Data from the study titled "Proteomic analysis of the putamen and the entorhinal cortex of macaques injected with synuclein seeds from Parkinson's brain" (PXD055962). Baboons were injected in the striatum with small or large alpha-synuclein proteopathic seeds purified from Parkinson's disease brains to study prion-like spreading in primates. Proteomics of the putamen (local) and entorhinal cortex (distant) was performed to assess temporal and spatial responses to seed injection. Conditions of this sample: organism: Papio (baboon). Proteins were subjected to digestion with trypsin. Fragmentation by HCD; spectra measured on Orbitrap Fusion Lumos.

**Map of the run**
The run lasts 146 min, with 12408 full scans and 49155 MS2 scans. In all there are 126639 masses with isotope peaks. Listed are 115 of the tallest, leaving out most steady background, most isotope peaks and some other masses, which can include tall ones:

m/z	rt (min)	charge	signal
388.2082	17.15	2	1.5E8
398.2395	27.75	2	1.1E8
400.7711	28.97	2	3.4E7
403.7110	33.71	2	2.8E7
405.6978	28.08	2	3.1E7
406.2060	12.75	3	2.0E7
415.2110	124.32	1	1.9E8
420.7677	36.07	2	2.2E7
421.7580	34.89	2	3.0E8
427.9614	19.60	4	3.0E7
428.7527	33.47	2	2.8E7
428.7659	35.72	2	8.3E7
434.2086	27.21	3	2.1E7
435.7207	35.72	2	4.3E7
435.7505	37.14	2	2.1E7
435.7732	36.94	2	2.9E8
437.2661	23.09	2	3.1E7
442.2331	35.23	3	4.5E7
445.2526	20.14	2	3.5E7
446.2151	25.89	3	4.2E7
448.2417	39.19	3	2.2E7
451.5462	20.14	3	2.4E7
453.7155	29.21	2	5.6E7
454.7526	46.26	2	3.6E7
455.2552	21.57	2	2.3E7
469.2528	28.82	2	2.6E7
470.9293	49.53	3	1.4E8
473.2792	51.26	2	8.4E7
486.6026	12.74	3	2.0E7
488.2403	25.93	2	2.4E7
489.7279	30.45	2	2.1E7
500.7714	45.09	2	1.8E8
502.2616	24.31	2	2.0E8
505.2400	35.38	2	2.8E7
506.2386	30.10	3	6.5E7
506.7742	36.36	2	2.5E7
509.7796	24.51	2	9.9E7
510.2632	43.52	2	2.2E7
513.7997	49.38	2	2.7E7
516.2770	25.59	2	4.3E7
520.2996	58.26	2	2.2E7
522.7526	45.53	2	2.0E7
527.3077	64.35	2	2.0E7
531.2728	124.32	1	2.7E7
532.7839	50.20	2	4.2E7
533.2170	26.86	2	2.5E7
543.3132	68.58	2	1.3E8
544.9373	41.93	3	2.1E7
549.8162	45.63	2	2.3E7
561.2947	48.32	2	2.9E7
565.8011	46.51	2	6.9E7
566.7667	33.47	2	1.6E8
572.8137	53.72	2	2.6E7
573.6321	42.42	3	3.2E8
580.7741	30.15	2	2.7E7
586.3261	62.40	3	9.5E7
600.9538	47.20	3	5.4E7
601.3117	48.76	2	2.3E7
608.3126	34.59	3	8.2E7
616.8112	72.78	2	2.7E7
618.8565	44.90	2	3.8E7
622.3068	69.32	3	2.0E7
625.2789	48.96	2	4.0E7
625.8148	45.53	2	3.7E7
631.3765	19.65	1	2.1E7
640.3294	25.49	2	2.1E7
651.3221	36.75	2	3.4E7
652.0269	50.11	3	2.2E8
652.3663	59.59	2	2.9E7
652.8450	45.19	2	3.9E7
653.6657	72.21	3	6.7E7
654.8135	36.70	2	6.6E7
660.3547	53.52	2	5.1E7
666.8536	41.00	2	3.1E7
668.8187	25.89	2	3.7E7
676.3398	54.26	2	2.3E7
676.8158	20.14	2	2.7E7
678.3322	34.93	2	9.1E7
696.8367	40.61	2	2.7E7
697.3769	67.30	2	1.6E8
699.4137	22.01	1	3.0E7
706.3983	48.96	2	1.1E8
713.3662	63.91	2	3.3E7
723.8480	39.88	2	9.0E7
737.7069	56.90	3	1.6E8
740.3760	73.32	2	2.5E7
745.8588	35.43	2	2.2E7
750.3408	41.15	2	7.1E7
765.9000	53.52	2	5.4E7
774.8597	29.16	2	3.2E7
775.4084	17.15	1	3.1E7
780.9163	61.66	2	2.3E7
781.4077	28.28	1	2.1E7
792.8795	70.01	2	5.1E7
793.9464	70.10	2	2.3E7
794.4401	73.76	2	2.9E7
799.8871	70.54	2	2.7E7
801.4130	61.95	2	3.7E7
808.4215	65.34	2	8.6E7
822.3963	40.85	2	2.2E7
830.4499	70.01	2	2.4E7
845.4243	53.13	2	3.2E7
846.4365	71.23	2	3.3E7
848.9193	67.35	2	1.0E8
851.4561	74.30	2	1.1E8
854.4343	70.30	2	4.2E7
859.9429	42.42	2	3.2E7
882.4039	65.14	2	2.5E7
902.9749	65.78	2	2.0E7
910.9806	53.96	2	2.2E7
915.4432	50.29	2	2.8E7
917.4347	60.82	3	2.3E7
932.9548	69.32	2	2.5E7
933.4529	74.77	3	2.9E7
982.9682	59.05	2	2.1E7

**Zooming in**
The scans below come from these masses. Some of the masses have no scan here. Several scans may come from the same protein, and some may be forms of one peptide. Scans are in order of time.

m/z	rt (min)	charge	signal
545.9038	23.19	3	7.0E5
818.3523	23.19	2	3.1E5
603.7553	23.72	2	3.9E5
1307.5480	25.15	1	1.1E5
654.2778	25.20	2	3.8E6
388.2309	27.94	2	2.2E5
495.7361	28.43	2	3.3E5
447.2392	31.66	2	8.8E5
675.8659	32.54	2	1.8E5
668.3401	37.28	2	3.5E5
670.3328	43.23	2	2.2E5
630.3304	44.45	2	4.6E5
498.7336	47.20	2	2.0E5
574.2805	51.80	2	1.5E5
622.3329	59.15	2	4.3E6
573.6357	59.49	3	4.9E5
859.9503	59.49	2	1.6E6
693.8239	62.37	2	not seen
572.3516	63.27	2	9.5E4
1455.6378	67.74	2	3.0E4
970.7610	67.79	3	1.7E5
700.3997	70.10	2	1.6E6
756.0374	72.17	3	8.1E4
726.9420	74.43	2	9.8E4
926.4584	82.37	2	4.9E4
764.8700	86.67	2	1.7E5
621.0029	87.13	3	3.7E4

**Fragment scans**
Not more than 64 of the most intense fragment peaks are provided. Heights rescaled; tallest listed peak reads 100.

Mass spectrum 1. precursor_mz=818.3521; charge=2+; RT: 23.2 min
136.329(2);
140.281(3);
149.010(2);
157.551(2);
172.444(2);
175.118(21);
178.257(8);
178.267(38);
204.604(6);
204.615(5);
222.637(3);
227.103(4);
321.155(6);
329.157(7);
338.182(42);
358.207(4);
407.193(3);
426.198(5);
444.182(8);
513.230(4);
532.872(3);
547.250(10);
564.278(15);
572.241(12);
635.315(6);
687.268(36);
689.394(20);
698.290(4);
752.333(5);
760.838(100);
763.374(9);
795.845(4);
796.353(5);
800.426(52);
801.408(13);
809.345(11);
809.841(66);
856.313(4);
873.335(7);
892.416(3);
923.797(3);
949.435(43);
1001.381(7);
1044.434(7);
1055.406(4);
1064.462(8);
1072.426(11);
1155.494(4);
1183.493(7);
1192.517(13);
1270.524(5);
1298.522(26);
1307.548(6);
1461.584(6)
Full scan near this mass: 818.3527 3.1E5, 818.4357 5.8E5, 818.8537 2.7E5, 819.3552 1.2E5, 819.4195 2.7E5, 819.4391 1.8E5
Peptide matches:
1) N[Deamidated]GRDQDGEQAPEYR (firm, 99%)
From: Myelin-oligodendrocyte glycoprotein (MOG, A0A2I3NFI8, Papio anubis)
Interpreted peaks: y1 = 175.118, y2 = 338.182, y4 = 564.278, y5 = 635.315, y6 = 763.374, y7 = 892.416, y8 = 949.435, y9 = 1064.462, y10 = 1192.517, y11 = 1307.548, y13++ = 760.838, b3 = 329.157, b4 = 444.182, b5 = 572.241, b6 = 687.268, b8 = 873.335, b9 = 1001.381, b10 = 1072.426, b12 = 1298.522, b13 = 1461.584, y2-NH3 = 321.155, y4-NH3 = 547.250, b8-NH3 = 856.313, b10-NH3 = 1055.406, a10 = 1044.434, a12 = 1270.524, prec-H2O++ = 809.345, prec-NH3++ = 809.841, internal-PE = 227.103, internal-EQAP = 426.198

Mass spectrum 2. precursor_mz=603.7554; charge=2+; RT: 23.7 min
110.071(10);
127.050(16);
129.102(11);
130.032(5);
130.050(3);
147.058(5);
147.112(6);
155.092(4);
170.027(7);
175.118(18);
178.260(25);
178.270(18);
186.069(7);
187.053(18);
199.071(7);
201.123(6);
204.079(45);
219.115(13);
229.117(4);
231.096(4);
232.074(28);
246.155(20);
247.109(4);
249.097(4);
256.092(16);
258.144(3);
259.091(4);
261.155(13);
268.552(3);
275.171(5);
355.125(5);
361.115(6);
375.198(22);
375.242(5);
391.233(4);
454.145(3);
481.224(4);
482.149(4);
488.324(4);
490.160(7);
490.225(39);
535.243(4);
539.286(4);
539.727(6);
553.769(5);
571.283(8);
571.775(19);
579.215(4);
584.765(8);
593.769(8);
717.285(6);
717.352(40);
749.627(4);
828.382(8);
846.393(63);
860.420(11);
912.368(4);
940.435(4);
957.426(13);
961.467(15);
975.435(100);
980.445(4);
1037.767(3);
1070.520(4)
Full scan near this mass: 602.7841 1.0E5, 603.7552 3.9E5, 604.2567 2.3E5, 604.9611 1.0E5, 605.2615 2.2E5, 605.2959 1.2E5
Peptide matches:
1) GC[Propionamide]EENLDEAR (fair, 70%)
From: Alpha-adducin (ADD1, A0A096NZ36, Papio anubis), if the peptide is right
Interpreted peaks: y1 = 175.118, y2 = 246.155, y3 = 375.198, y4 = 490.225, y6 = 717.352, y7 = 846.393, y8 = 975.435, b2 = 232.074, b3 = 361.115, b4 = 490.160, b6 = 717.285, y7-H2O = 828.382, y8-H2O = 957.426, a2 = 204.079, internal-LD-CO = 201.123, internal-LD = 229.117, internal-EE-CO = 231.096, internal-EE = 259.091

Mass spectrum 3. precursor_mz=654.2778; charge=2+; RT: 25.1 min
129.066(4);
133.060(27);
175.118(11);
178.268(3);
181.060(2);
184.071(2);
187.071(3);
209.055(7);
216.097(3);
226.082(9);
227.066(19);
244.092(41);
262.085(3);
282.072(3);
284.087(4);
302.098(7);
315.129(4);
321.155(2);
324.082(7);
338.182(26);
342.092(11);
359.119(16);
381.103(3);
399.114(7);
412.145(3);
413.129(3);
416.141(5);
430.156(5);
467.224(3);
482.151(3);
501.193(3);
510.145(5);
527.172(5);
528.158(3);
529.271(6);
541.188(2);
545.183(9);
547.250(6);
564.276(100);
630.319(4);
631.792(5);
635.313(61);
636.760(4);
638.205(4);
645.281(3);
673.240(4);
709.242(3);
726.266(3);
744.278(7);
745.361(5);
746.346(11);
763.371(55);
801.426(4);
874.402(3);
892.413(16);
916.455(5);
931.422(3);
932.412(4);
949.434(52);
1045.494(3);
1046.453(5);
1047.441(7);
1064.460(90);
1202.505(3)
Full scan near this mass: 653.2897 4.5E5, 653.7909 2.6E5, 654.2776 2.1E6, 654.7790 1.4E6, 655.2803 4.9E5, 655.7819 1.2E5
Relative to scan 1, this peptide measures about 328.15 Da lighter. Shared peaks include scan 1's y1, y2, y4, y5, y6, y7, y8 and y9. Moved by the same mass: scan 1's b5 to 244.092 (b2 here), b6 to 359.119 (b3 here), b8 to 545.183 (b5 here), b9 to 673.240 (b6 here), b10 to 744.278 (b7 here).
Peptide matches:
1) DQDGEQAPEYR (firm, 99%)
From: Myelin-oligodendrocyte glycoprotein (MOG, A0A2I3NFI8, Papio anubis)
Interpreted peaks: y1 = 175.118, y2 = 338.182, y3 = 467.224, y4 = 564.276, y5 = 635.313, y6 = 763.371, y7 = 892.413, y8 = 949.434, y9 = 1064.460, b2 = 244.092, b3 = 359.119, b4 = 416.141, b5 = 545.183, b6 = 673.240, b7 = 744.278, y2-NH3 = 321.155, y4-NH3 = 547.250, y6-H2O = 745.361, y6-NH3 = 746.346, y7-H2O = 874.402, y8-H2O = 931.422, y8-NH3 = 932.412, y9-H2O = 1046.453, y9-NH3 = 1047.441, b2-H2O = 226.082, b2-NH3 = 227.066, b3-NH3 = 342.092, b4-NH3 = 399.114, b5-H2O = 527.172, b5-NH3 = 528.158, b7-H2O = 726.266, a2 = 216.097, internal-GE = 187.071, internal-DGE-H2O = 284.087, internal-DGE = 302.098, internal-GEQ = 315.129, internal-QDGE = 430.156

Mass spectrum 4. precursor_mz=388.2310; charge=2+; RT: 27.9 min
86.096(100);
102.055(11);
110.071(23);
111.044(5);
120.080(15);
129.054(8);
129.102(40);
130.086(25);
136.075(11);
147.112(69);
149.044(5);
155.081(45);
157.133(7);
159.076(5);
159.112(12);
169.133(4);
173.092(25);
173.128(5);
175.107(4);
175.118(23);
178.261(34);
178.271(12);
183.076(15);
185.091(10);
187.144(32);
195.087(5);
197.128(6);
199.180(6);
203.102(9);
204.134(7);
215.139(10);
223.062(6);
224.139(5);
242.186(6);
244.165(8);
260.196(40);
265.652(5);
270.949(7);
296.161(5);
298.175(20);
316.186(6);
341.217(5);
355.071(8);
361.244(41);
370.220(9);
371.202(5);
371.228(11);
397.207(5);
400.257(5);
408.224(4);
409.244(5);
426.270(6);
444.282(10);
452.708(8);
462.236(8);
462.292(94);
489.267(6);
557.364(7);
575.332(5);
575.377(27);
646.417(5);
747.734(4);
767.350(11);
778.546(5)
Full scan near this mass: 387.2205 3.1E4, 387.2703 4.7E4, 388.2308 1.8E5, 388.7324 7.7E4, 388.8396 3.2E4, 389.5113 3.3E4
Peptide matches:
1) EALTTLK (firm, 99%)
From: Leucine-rich PPR motif-containing protein, mitochondrial (LRPPRC, A0A096N260, Papio anubis)
Interpreted peaks: y1 = 147.112, y2 = 260.196, y3 = 361.244, y4 = 462.292, y5 = 575.377, y6 = 646.417, y1-H2O = 129.102, y1-NH3 = 130.086, y2-H2O = 242.186, y4-H2O = 444.282, y5-H2O = 557.364, b2-H2O = 183.076, b3-H2O = 296.161, b4-H2O = 397.207, a1 = 102.055, a2 = 173.092, internal-TT-CO = 175.107, internal-TT-H2O = 185.091, internal-LT-CO = 187.144, internal-LT-H2O = 197.128, internal-TT = 203.102, internal-LT = 215.139, internal-LTT-H2O = 298.175, internal-LTT = 316.186, L/I immonium = 86.096

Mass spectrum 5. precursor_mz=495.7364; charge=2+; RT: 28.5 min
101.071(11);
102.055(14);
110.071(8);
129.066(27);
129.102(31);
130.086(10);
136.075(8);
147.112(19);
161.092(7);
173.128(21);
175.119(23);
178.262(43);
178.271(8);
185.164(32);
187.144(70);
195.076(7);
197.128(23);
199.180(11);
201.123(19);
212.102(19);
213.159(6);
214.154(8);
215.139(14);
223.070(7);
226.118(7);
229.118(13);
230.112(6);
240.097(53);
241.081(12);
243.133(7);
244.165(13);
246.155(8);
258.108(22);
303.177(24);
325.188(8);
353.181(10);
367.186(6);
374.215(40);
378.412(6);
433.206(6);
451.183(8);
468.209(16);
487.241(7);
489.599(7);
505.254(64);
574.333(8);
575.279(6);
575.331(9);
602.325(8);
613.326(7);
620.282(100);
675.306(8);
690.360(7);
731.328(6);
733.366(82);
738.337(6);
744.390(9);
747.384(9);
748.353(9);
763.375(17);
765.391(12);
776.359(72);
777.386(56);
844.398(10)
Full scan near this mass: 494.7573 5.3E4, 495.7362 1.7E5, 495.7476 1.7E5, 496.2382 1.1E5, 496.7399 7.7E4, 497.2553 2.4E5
Peptide matches:
1) EQLDMAGAR (firm, 99%)
From: Dynactin subunit 1 (DCTN1, A0A8I5NN68, Papio anubis)
Interpreted peaks: y1 = 175.119, y2 = 246.155, y3 = 303.177, y4 = 374.215, y5 = 505.254, y6 = 620.282, y7 = 733.366, y7++ = 367.186, b2 = 258.108, y8-NH3 = 844.398, b2-H2O = 240.097, b2-NH3 = 241.081, b3-H2O = 353.181, b4-H2O = 468.209, a1 = 102.055, a2 = 230.112, Q immonium = 101.071

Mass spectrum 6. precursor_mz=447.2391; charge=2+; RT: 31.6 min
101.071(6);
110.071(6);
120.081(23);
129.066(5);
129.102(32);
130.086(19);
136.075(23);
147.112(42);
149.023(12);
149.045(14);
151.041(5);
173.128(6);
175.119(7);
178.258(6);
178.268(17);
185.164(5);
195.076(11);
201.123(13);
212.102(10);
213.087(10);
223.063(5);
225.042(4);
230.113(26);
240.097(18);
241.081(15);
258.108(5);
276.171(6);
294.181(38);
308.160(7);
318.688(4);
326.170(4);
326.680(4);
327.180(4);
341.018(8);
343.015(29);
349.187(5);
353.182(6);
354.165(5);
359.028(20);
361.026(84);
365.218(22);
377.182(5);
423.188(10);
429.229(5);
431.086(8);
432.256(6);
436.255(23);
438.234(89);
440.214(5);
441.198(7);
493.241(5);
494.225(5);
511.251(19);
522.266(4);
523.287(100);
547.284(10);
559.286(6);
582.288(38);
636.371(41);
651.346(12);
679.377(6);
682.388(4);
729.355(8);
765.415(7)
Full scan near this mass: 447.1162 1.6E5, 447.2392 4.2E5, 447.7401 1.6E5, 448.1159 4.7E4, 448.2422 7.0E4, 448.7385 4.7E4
Peptide matches:
1) QEISAAFK (firm, 99%)
From: Annexin (ANXA5, A0A096NA81, Papio anubis)
Interpreted peaks: y1 = 147.112, y2 = 294.181, y3 = 365.218, y4 = 436.255, y5 = 523.287, y6 = 636.371, y6++ = 318.688, y7 = 765.415, b2 = 258.108, y1-H2O = 129.102, y1-NH3 = 130.086, y2-H2O = 276.171, b2-H2O = 240.097, b2-NH3 = 241.081, b3-H2O = 353.182, b3-NH3 = 354.165, b4-H2O = 440.214, b4-NH3 = 441.198, b5-H2O = 511.251, b6-H2O = 582.288, b7-H2O = 729.355, a1 = 101.071, a2 = 230.113, prec-H2O++ = 438.234, internal-IS-CO = 173.128, internal-IS = 201.123, internal-SAAF = 377.182, F immonium = 120.081

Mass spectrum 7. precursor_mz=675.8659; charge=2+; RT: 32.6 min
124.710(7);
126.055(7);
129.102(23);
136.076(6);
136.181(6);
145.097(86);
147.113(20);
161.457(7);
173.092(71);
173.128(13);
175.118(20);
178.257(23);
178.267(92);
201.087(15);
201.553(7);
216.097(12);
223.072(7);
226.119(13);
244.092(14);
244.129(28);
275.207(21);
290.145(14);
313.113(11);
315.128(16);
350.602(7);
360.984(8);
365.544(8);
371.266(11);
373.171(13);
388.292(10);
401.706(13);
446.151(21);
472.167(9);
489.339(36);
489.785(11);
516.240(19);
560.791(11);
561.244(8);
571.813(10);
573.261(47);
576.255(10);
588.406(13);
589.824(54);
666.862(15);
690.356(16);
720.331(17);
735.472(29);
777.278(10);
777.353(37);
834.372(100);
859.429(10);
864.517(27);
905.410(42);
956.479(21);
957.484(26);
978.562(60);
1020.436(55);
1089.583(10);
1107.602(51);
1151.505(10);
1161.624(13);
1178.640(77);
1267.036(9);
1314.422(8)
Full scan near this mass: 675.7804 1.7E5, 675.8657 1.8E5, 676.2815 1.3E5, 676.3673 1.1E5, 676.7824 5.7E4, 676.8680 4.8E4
Peptide matches: unknown

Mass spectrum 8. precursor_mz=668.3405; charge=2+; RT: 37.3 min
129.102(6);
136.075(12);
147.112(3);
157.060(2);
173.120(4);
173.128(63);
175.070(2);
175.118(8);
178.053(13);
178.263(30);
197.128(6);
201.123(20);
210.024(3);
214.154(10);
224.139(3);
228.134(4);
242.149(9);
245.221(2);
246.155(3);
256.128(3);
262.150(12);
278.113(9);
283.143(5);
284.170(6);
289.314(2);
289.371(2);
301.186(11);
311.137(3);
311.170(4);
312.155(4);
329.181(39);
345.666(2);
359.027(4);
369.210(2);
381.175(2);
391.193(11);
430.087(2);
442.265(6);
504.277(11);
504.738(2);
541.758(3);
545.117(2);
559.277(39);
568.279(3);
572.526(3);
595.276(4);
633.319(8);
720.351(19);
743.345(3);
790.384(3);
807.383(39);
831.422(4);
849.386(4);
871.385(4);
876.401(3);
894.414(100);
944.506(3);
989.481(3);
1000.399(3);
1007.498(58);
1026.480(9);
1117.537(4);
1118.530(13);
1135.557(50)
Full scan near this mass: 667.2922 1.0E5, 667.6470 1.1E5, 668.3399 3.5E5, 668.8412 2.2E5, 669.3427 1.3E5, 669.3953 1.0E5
Peptide matches:
1) TVQLSSSELESR (firm, 99%)
From: Leucine-rich PPR motif-containing protein, mitochondrial (LRPPRC, A0A096N260, Papio anubis)
Interpreted peaks: y1 = 175.118, y2 = 262.150, y3 = 391.193, y4 = 504.277, y5 = 633.319, y6 = 720.351, y7 = 807.383, y8 = 894.414, y9 = 1007.498, y10 = 1135.557, y10++ = 568.279, b2 = 201.123, b3 = 329.181, b4 = 442.265, y8-H2O = 876.401, y9-H2O = 989.481, y10-H2O = 1117.537, y10-NH3 = 1118.530, y10-H2O++ = 559.277, b3-H2O = 311.170, b3-NH3 = 312.155, a2 = 173.128, a3 = 301.186, internal-SS-H2O = 157.060, internal-SS = 175.070, internal-QL-CO = 214.154, internal-VQ = 228.134, internal-QL = 242.149

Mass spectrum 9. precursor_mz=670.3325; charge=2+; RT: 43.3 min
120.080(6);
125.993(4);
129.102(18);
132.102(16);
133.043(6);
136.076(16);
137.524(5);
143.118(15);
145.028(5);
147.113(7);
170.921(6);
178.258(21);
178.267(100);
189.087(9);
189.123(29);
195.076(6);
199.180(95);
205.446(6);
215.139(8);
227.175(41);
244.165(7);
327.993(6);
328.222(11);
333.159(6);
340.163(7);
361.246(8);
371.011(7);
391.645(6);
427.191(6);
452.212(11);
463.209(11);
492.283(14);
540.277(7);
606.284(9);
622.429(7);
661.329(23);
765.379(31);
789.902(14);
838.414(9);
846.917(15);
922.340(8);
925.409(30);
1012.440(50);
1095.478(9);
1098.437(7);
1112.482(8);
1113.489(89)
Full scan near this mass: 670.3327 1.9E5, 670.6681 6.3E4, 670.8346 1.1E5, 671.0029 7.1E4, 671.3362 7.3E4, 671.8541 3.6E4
Peptide matches:
1) LLTSC[Carbamidomethyl]SADMTIK (firm, 99%)
From: Platelet-activating factor acetylhydrolase IB subunit alpha (PAFAH1B1, A0A096P2D3, Papio anubis)
Interpreted peaks: y1 = 147.113, y3 = 361.246, y4 = 492.283, y7 = 765.379, y8 = 925.409, y8++ = 463.209, y9 = 1012.440, y10 = 1113.489, b2 = 227.175, b3 = 328.222, y1-H2O = 129.102, y10-H2O = 1095.478, a2 = 199.180, prec-H2O++ = 661.329, internal-TS = 189.087, internal-LT = 215.139, C(cam) immonium = 133.043

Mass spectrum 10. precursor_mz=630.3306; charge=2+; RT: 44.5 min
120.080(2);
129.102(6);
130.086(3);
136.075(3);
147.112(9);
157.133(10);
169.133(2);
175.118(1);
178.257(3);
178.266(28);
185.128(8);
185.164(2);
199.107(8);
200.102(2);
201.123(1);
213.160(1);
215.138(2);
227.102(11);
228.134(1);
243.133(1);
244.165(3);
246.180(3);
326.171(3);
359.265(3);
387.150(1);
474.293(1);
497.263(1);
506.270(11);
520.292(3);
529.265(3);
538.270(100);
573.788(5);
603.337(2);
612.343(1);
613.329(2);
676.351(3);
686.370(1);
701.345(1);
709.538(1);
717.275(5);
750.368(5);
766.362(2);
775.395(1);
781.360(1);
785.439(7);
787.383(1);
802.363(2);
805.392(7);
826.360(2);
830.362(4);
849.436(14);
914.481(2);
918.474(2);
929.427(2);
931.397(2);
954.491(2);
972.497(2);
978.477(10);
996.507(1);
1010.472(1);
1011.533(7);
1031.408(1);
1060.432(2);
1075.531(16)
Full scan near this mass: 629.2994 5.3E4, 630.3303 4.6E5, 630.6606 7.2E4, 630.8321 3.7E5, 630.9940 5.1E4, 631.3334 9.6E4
Peptide matches:
1) LAPEVM[Oxidation]EDLVK (firm, 99%)
From: Visinin-like protein 1 (A0A096N8T0, Papio anubis)
Interpreted peaks: y1 = 147.112, y2 = 246.180, y3 = 359.265, y4 = 474.293, y5 = 603.337, y6 = 750.368, y7 = 849.436, y8 = 978.477, y9 = 1075.531, y9++ = 538.270, y10++ = 573.788, b2 = 185.128, y1-H2O = 129.102, y1-NH3 = 130.086, y6-CH4SO = 686.370, y7-CH4SO = 785.439, y8-CH4SO = 914.481, y9-CH4SO = 1011.533, y9-CH4SO++ = 506.270, y9-H2O++ = 529.265, a2 = 157.133, internal-LV-CO = 185.164, internal-PE-CO = 199.107, internal-LV = 213.160, internal-PE = 227.102, internal-PEV = 326.171, internal-PEVM[Oxidation]ED = 717.275

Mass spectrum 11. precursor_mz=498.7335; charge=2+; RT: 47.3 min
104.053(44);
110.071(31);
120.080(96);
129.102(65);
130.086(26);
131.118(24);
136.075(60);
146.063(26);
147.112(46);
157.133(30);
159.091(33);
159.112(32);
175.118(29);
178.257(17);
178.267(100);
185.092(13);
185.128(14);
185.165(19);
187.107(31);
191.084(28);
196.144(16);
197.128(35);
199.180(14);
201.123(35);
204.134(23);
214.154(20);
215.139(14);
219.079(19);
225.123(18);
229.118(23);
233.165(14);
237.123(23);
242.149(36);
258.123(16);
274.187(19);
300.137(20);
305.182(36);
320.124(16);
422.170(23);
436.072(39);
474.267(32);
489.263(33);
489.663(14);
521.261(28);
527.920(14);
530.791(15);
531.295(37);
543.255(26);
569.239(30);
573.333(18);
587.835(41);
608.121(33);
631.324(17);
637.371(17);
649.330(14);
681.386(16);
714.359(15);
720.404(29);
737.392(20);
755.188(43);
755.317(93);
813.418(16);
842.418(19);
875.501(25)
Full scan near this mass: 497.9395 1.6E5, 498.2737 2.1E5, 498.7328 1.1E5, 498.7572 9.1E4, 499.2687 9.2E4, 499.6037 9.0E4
Peptide matches:
1) LQWFC[Carbamidomethyl]DK (good, 95%)
From: Leucine-rich PPR motif-containing protein, mitochondrial (LRPPRC, A0A096N260, Papio anubis)
Interpreted peaks: y1 = 147.112, y3 = 422.170, y4 = 569.239, y5 = 755.317, b2 = 242.149, y1-H2O = 129.102, y1-NH3 = 130.086, b2-NH3 = 225.123, a2 = 214.154, F immonium = 120.080, W immonium = 159.091

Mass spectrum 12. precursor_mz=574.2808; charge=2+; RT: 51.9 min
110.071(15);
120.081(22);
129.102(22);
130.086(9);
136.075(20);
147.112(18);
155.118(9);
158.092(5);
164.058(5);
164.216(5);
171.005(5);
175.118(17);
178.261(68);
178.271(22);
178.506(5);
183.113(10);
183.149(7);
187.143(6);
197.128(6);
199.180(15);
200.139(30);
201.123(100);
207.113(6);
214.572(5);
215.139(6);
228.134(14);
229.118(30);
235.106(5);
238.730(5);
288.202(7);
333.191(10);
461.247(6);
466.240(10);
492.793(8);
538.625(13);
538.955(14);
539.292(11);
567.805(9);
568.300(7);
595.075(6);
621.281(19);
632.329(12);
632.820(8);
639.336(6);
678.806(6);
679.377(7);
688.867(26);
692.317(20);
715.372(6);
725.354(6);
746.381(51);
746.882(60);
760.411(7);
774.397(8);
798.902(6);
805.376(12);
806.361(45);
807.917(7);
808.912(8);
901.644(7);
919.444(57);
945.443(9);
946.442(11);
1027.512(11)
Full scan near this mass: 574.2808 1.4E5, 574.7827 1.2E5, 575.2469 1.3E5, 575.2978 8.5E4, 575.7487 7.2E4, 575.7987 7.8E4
Peptide matches:
1) DILNAC[Carbamidomethyl]QWK (firm, 99%)
From: Leucine-rich PPR motif-containing protein, mitochondrial (LRPPRC, A0A096N260, Papio anubis)
Interpreted peaks: y1 = 147.112, y2 = 333.191, y3 = 461.247, y4 = 621.281, y5 = 692.317, y6 = 806.361, y7 = 919.444, b2 = 229.118, y1-H2O = 129.102, y1-NH3 = 130.086, a2 = 201.123

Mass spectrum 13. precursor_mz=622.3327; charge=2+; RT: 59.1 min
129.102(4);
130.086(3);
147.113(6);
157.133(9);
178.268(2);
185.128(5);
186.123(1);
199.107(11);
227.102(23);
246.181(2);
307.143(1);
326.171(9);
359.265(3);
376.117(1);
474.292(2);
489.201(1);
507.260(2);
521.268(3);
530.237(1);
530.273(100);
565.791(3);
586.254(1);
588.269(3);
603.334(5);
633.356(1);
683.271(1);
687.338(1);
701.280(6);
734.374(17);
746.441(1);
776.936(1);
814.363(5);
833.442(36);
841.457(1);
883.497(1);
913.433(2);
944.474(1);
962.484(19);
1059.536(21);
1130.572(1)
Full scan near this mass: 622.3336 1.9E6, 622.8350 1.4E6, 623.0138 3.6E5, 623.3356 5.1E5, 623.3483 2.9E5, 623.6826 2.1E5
Against scan 10, this peptide measures about 16.00 Da lighter. Recurring here: scan 10's b2, y1, y2, y3, y4 and y5. Moved by the same mass, divided by the ion's charge: scan 10's y6 to 734.374, y7 to 833.442, y8 to 962.484, y9 to 1059.536, y9++ to 530.273.
Peptide matches:
1) LAPEVMEDLVK (firm, 99%)
From: Visinin-like protein 1 (A0A096N8T0, Papio anubis)
Interpreted peaks: y1 = 147.113, y2 = 246.181, y3 = 359.265, y4 = 474.292, y5 = 603.334, y6 = 734.374, y7 = 833.442, y8 = 962.484, y9 = 1059.536, y9++ = 530.273, y10 = 1130.572, y10++ = 565.791, b2 = 185.128, y1-H2O = 129.102, y1-NH3 = 130.086, y8-H2O = 944.474, y9-H2O++ = 521.268, a2 = 157.133, internal-PE-CO = 199.107, internal-PE = 227.102, internal-PEV = 326.171, internal-MED = 376.117, internal-EVME = 489.201, internal-PEVME = 586.254, internal-PEVMED = 701.280

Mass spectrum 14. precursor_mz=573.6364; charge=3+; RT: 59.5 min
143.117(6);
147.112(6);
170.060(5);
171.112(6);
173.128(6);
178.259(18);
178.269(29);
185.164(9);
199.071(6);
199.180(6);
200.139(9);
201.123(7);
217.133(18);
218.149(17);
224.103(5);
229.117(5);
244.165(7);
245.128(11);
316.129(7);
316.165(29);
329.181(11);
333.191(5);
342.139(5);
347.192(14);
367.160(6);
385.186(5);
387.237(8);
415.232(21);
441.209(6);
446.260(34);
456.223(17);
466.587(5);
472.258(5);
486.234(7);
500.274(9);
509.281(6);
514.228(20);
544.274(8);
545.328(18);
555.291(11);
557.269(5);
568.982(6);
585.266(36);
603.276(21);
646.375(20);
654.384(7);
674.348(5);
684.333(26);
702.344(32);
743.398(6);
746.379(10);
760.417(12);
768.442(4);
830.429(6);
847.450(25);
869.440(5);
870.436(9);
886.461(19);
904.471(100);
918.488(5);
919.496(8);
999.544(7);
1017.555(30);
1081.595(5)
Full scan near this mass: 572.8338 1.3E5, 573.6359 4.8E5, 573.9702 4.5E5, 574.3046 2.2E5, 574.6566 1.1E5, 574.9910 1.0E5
Peptide matches:
1) ESAPFAVIGSNTVVEAK (firm, 99%)
From: Septin (A0A2I3ND30, Papio anubis)
Interpreted peaks: y1 = 147.112, y2 = 218.149, y3 = 347.192, y4 = 446.260, y5 = 545.328, y6 = 646.375, y7 = 760.417, y8 = 847.450, y9 = 904.471, y10 = 1017.555, y10++ = 509.281, b6 = 603.276, b7 = 702.344, y2-H2O = 200.139, y2-NH3 = 201.123, y3-H2O = 329.181, y7-NH3 = 743.398, y8-NH3 = 830.429, y9-H2O = 886.461, y10-H2O = 999.544, y10-H2O++ = 500.274, b2-H2O = 199.071, b4-H2O = 367.160, b5-H2O = 514.228, b6-H2O = 585.266, b7-H2O = 684.333, a7 = 674.348, internal-AV-CO = 143.117, internal-AV = 171.112, internal-PF-CO = 217.133, internal-VE = 229.117, internal-PF = 245.128, internal-APF = 316.165, internal-PFAV = 415.232

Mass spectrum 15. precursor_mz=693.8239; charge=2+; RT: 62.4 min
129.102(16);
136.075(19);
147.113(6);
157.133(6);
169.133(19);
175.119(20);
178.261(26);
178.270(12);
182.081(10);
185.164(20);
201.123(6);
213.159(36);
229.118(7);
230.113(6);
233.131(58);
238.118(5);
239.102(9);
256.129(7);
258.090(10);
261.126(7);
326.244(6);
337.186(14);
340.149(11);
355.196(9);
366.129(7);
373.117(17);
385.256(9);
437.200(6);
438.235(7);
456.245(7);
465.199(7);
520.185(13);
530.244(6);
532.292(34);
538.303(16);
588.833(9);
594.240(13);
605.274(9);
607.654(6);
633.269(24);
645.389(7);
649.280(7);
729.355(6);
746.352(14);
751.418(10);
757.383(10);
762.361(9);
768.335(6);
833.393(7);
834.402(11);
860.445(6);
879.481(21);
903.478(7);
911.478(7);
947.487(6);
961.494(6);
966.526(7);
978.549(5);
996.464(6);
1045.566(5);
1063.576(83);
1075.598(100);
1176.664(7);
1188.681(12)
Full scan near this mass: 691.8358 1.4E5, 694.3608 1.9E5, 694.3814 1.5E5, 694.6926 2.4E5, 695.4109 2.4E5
Peptide matches:
1) YSDVEVPASVTGY (good, 85%)
From: Alpha-adducin (ADD1, A0A096NZ36, Papio anubis)
Interpreted peaks: y1 = 182.081, y2 = 239.102, y3 = 340.149, b3 = 366.129, b4 = 465.199, b5 = 594.240, a4 = 437.200, Y immonium = 136.075

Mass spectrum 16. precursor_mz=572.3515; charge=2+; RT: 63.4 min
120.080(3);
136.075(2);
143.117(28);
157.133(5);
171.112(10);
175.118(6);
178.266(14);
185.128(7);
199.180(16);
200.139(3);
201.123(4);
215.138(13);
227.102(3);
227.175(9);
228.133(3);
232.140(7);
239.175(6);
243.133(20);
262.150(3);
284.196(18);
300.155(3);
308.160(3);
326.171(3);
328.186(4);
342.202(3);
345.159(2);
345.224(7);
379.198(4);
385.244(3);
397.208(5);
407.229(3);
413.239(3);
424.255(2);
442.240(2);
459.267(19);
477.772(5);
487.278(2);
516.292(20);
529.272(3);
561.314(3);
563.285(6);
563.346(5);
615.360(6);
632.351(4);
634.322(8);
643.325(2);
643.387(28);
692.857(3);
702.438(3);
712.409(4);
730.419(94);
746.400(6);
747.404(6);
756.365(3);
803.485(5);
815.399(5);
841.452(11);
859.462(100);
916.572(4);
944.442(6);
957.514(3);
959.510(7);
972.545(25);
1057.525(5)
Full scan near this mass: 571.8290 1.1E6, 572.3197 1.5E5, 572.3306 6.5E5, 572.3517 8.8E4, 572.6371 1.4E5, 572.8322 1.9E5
Peptide matches:
1) QVITLLSELK (good, 90%)
From: Acetyl-CoA acyltransferase 1 (ACAA1, A0A096NFA1, Papio anubis)
Interpreted peaks: y6 = 702.438, y7 = 803.485, y8 = 916.572, b2 = 228.133, b4-H2O = 424.255, a2 = 200.139, prec-H2O++ = 563.346
Another precursor seems to contribute: GLIESALNLGR/2 at m/z 571.83, with b2 = 171.112, y1 = 175.118, y2 = 232.140, b3 = 284.196, y3 = 345.224, b4 = 413.239, y4 = 459.267, y6 = 643.387, y7 = 730.419, y8 = 859.462, y9 = 972.545

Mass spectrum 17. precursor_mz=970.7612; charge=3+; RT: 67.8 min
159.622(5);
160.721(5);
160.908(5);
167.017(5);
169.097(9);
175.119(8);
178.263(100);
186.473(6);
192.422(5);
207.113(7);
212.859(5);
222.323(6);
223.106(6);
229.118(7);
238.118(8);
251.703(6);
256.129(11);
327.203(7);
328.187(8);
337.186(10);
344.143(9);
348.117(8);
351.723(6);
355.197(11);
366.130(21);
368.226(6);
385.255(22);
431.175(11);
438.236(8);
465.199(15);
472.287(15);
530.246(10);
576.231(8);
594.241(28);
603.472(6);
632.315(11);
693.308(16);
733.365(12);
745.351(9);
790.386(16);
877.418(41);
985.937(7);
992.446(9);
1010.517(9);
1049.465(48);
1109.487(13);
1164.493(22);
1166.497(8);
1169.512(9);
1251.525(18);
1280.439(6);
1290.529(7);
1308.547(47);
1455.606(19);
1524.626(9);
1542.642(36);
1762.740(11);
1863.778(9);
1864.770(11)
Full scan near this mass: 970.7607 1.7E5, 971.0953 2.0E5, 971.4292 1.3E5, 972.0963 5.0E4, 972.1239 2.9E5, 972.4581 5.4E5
Against scan 15, the neutral mass is about 1523.63 Da heavier. The peaks in common include that scan's b3, b4 and b5. Shifted by that mass: that scan's y2 to 1762.740 (y17 here), y3 to 1863.778 (y18 here).
Peptide matches:
1) YSDVEVPASVTGYSFGSDGDSGTC[Carbamidomethyl]SPLR (firm, 99%)
From: Alpha-adducin (ADD1, A0A096NZ36, Papio anubis)
Interpreted peaks: y1 = 175.119, y3 = 385.255, y4 = 472.287, y5 = 632.315, y6 = 733.365, y7 = 790.386, y8 = 877.418, y9 = 992.446, y10 = 1049.465, y11 = 1164.493, y12 = 1251.525, y13 = 1308.547, y14 = 1455.606, y15 = 1542.642, y17 = 1762.740, y18 = 1863.778, y22++ = 1109.487, b3 = 366.130, b4 = 465.199, b5 = 594.241, b6 = 693.308, y3-NH3 = 368.226, y13-H2O = 1290.529, y15-H2O = 1524.626, b3-H2O = 348.117, b5-H2O = 576.231, a2 = 223.106, internal-PA = 169.097, internal-VE = 229.118, internal-PAS-H2O = 238.118, internal-PAS = 256.129, internal-VEV = 328.187, internal-DVE = 344.143, internal-VPAS = 355.197, internal-SDVE = 431.175, y18 isotope = 1864.770

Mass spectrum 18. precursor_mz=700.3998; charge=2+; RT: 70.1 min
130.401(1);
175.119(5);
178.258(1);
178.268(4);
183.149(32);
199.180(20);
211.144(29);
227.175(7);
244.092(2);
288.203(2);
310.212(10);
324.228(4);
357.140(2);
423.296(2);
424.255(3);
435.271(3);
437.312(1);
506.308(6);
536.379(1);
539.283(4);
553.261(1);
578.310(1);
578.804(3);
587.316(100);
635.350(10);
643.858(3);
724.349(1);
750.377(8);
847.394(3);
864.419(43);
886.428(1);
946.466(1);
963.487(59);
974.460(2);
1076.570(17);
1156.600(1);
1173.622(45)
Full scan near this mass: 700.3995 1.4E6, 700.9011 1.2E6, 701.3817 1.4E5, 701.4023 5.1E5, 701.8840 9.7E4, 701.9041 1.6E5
Peptide matches:
1) LLPLVNDEAFIR (firm, 99%)
From: Alpha-1,4 glucan phosphorylase (PYGB, A0A096NVV1, Papio anubis)
Interpreted peaks: y1 = 175.119, y2 = 288.203, y3 = 435.271, y4 = 506.308, y5 = 635.350, y6 = 750.377, y7 = 864.419, y8 = 963.487, y9 = 1076.570, y10 = 1173.622, y10++ = 587.316, y11++ = 643.858, b2 = 227.175, b3 = 324.228, b4 = 437.312, b5 = 536.379, y7-NH3 = 847.394, y8-NH3 = 946.466, y10-NH3 = 1156.600, y10-H2O++ = 578.310, y10-NH3++ = 578.804, a2 = 199.180, internal-LP-CO = 183.149, internal-LP = 211.144, internal-PLV = 310.212, internal-LPLV = 423.296, internal-PLVN = 424.255, internal-PLVND = 539.283

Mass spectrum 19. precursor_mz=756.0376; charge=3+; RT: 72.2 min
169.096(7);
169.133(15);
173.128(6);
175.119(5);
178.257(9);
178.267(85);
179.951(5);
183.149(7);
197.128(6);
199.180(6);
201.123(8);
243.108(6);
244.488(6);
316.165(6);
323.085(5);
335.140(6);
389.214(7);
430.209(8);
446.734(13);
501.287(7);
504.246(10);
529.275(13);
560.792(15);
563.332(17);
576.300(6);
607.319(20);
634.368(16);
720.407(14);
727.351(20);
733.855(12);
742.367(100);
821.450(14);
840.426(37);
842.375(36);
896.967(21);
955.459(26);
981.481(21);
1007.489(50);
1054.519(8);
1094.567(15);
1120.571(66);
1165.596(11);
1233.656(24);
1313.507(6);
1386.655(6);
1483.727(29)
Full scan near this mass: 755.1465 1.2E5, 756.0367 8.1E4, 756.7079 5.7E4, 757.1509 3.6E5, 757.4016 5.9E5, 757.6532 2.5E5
Peptide matches:
1) EATSVLEENQALC[Carbamidomethyl]TITSFPR (good, 90%)
From: Glutamate--cysteine ligase (GCLC, A0A8I5NEU0, Papio anubis)
Interpreted peaks: y1 = 175.119, y5 = 607.319, y6 = 720.407, y7 = 821.450, y8 = 981.481, y9 = 1094.567, y10 = 1165.596

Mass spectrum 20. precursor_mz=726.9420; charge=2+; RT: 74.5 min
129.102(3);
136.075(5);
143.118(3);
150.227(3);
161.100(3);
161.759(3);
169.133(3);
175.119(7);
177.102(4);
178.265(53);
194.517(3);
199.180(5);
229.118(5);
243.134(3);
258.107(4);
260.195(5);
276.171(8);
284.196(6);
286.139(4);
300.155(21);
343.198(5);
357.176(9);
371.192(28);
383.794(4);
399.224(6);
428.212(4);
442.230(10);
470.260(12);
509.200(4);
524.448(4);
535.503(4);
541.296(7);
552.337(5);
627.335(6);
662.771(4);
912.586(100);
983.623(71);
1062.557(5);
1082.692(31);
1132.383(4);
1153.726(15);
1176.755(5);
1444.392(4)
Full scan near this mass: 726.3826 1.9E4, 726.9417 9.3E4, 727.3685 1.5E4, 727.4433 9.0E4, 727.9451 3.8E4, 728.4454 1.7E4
Peptide matches:
1) ADIAVAPLTITLVR (good, 90%)
From: Glutamate receptor (GRIA3, A0A2I3LKW6, Papio anubis)
Interpreted peaks: y1 = 175.119, y8 = 912.586, y9 = 983.623, y10 = 1082.692, y11 = 1153.726, b3 = 300.155, b4 = 371.192, b5 = 470.260, b6 = 541.296, a4 = 343.198, internal-DI = 229.118, internal-IAV = 284.196, internal-DIAV = 399.224

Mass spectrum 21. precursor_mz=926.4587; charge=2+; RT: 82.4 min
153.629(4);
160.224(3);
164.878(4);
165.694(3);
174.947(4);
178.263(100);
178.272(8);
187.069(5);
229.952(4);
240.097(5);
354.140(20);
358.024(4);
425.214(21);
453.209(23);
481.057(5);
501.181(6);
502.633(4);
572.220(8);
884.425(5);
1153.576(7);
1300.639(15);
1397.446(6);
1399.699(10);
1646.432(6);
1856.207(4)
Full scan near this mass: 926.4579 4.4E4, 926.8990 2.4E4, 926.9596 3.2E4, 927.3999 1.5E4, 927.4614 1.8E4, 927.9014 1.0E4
Peptide matches:
1) [Gln->pyro-Glu]-QQNVVFNAETYSDLIK (good, 90%)
From: Leucine-rich PPR motif-containing protein, mitochondrial (LRPPRC, A0A096N260, Papio anubis)
Interpreted peaks: y10 = 1153.576, y11 = 1300.639, y12 = 1399.699, b2 = 240.097, b3 = 354.140, b4 = 453.209, b8 = 884.425, a4 = 425.214

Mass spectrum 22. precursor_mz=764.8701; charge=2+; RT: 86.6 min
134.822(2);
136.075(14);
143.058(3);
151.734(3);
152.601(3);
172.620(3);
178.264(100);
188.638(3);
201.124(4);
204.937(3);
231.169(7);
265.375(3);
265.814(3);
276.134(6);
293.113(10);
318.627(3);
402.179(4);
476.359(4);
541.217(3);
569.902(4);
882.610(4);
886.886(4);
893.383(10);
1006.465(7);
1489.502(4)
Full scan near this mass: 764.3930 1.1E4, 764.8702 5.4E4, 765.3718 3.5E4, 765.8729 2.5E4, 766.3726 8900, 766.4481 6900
Peptide matches:
1) FQLTDC[Carbamidomethyl]QIYEVL (good, 90%)
From: Dihydropyrimidinase-related protein 2 (DPYSL2, A0A096NZ33, Papio anubis)
Interpreted peaks: y2 = 231.169, b2 = 276.134, b7 = 893.383, b8 = 1006.465, internal-C[Carbamidomethyl]QI = 402.179, Y immonium = 136.075

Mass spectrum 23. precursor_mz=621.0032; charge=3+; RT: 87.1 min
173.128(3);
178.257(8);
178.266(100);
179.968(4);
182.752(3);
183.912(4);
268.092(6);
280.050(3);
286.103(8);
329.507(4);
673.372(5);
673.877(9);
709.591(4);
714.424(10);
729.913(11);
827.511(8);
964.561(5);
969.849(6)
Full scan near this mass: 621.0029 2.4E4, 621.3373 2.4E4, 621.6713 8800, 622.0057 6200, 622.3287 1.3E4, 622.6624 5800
Peptide matches:
1) DSTVLSFFHILNGAALR (good, 90%)
From: Leucine-rich PPR motif-containing protein, mitochondrial (LRPPRC, A0A096N260, Papio anubis)
Interpreted peaks: y7 = 714.424, y8 = 827.511, y9 = 964.561, y12++ = 673.372, y13++ = 729.913, b3-H2O = 286.103

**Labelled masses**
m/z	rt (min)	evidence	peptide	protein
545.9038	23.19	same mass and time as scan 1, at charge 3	N[Deamidated]GRDQDGEQAPEYR	MOG
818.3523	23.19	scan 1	N[Deamidated]GRDQDGEQAPEYR	MOG
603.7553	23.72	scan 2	GC[Propionamide]EENLDEAR (uncertain)	ADD1, if the peptide is right
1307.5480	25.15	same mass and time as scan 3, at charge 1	DQDGEQAPEYR	MOG
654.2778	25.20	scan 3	DQDGEQAPEYR	MOG
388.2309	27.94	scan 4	EALTTLK	LRPPRC
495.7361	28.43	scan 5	EQLDMAGAR	DCTN1
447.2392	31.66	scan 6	QEISAAFK	ANXA5
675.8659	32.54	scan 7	unknown	-
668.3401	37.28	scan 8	TVQLSSSELESR	LRPPRC
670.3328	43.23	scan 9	LLTSC[Carbamidomethyl]SADMTIK	PAFAH1B1
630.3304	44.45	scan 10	LAPEVM[Oxidation]EDLVK	Visinin-like protein 1 (A0A096N8T0)
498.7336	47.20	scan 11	LQWFC[Carbamidomethyl]DK	LRPPRC
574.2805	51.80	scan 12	DILNAC[Carbamidomethyl]QWK	LRPPRC
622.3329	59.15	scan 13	LAPEVMEDLVK	Visinin-like protein 1 (A0A096N8T0)
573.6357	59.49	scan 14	ESAPFAVIGSNTVVEAK	Septin (A0A2I3ND30)
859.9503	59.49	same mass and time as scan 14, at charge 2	ESAPFAVIGSNTVVEAK	Septin (A0A2I3ND30)
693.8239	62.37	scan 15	YSDVEVPASVTGY	ADD1
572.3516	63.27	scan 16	QVITLLSELK	ACAA1
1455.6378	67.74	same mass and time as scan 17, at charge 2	YSDVEVPASVTGYSFGSDGDSGTC[Carbamidomethyl]SPLR	ADD1
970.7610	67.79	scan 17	YSDVEVPASVTGYSFGSDGDSGTC[Carbamidomethyl]SPLR	ADD1
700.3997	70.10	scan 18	LLPLVNDEAFIR	PYGB
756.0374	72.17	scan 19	EATSVLEENQALC[Carbamidomethyl]TITSFPR	GCLC
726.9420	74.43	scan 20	ADIAVAPLTITLVR	GRIA3
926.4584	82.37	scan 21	[Gln->pyro-Glu]-QQNVVFNAETYSDLIK	LRPPRC
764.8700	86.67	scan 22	FQLTDC[Carbamidomethyl]QIYEVL	DPYSL2
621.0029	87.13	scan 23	DSTVLSFFHILNGAALR	LRPPRC

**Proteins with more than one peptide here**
- Scans 1 and 3: 2 peptides of Myelin-oligodendrocyte glycoprotein (MOG, A0A2I3NFI8, Papio anubis). These scans cover residues 82-95 of its 247 residues.
- Scans 4, 8, 11, 12, 21 and 23: 6 peptides of Leucine-rich PPR motif-containing protein, mitochondrial (LRPPRC, A0A096N260, Papio anubis). These scans cover residues 720-731, 847-863, 987-993, 1105-1113, 1127-1142 and 1189-1195 of its 1461 residues.
- Scans 15 and 17: 2 peptides of Alpha-adducin (ADD1, A0A096NZ36, Papio anubis). These scans cover residues 407-434 of its 768 residues. Scan 2 may belong here too.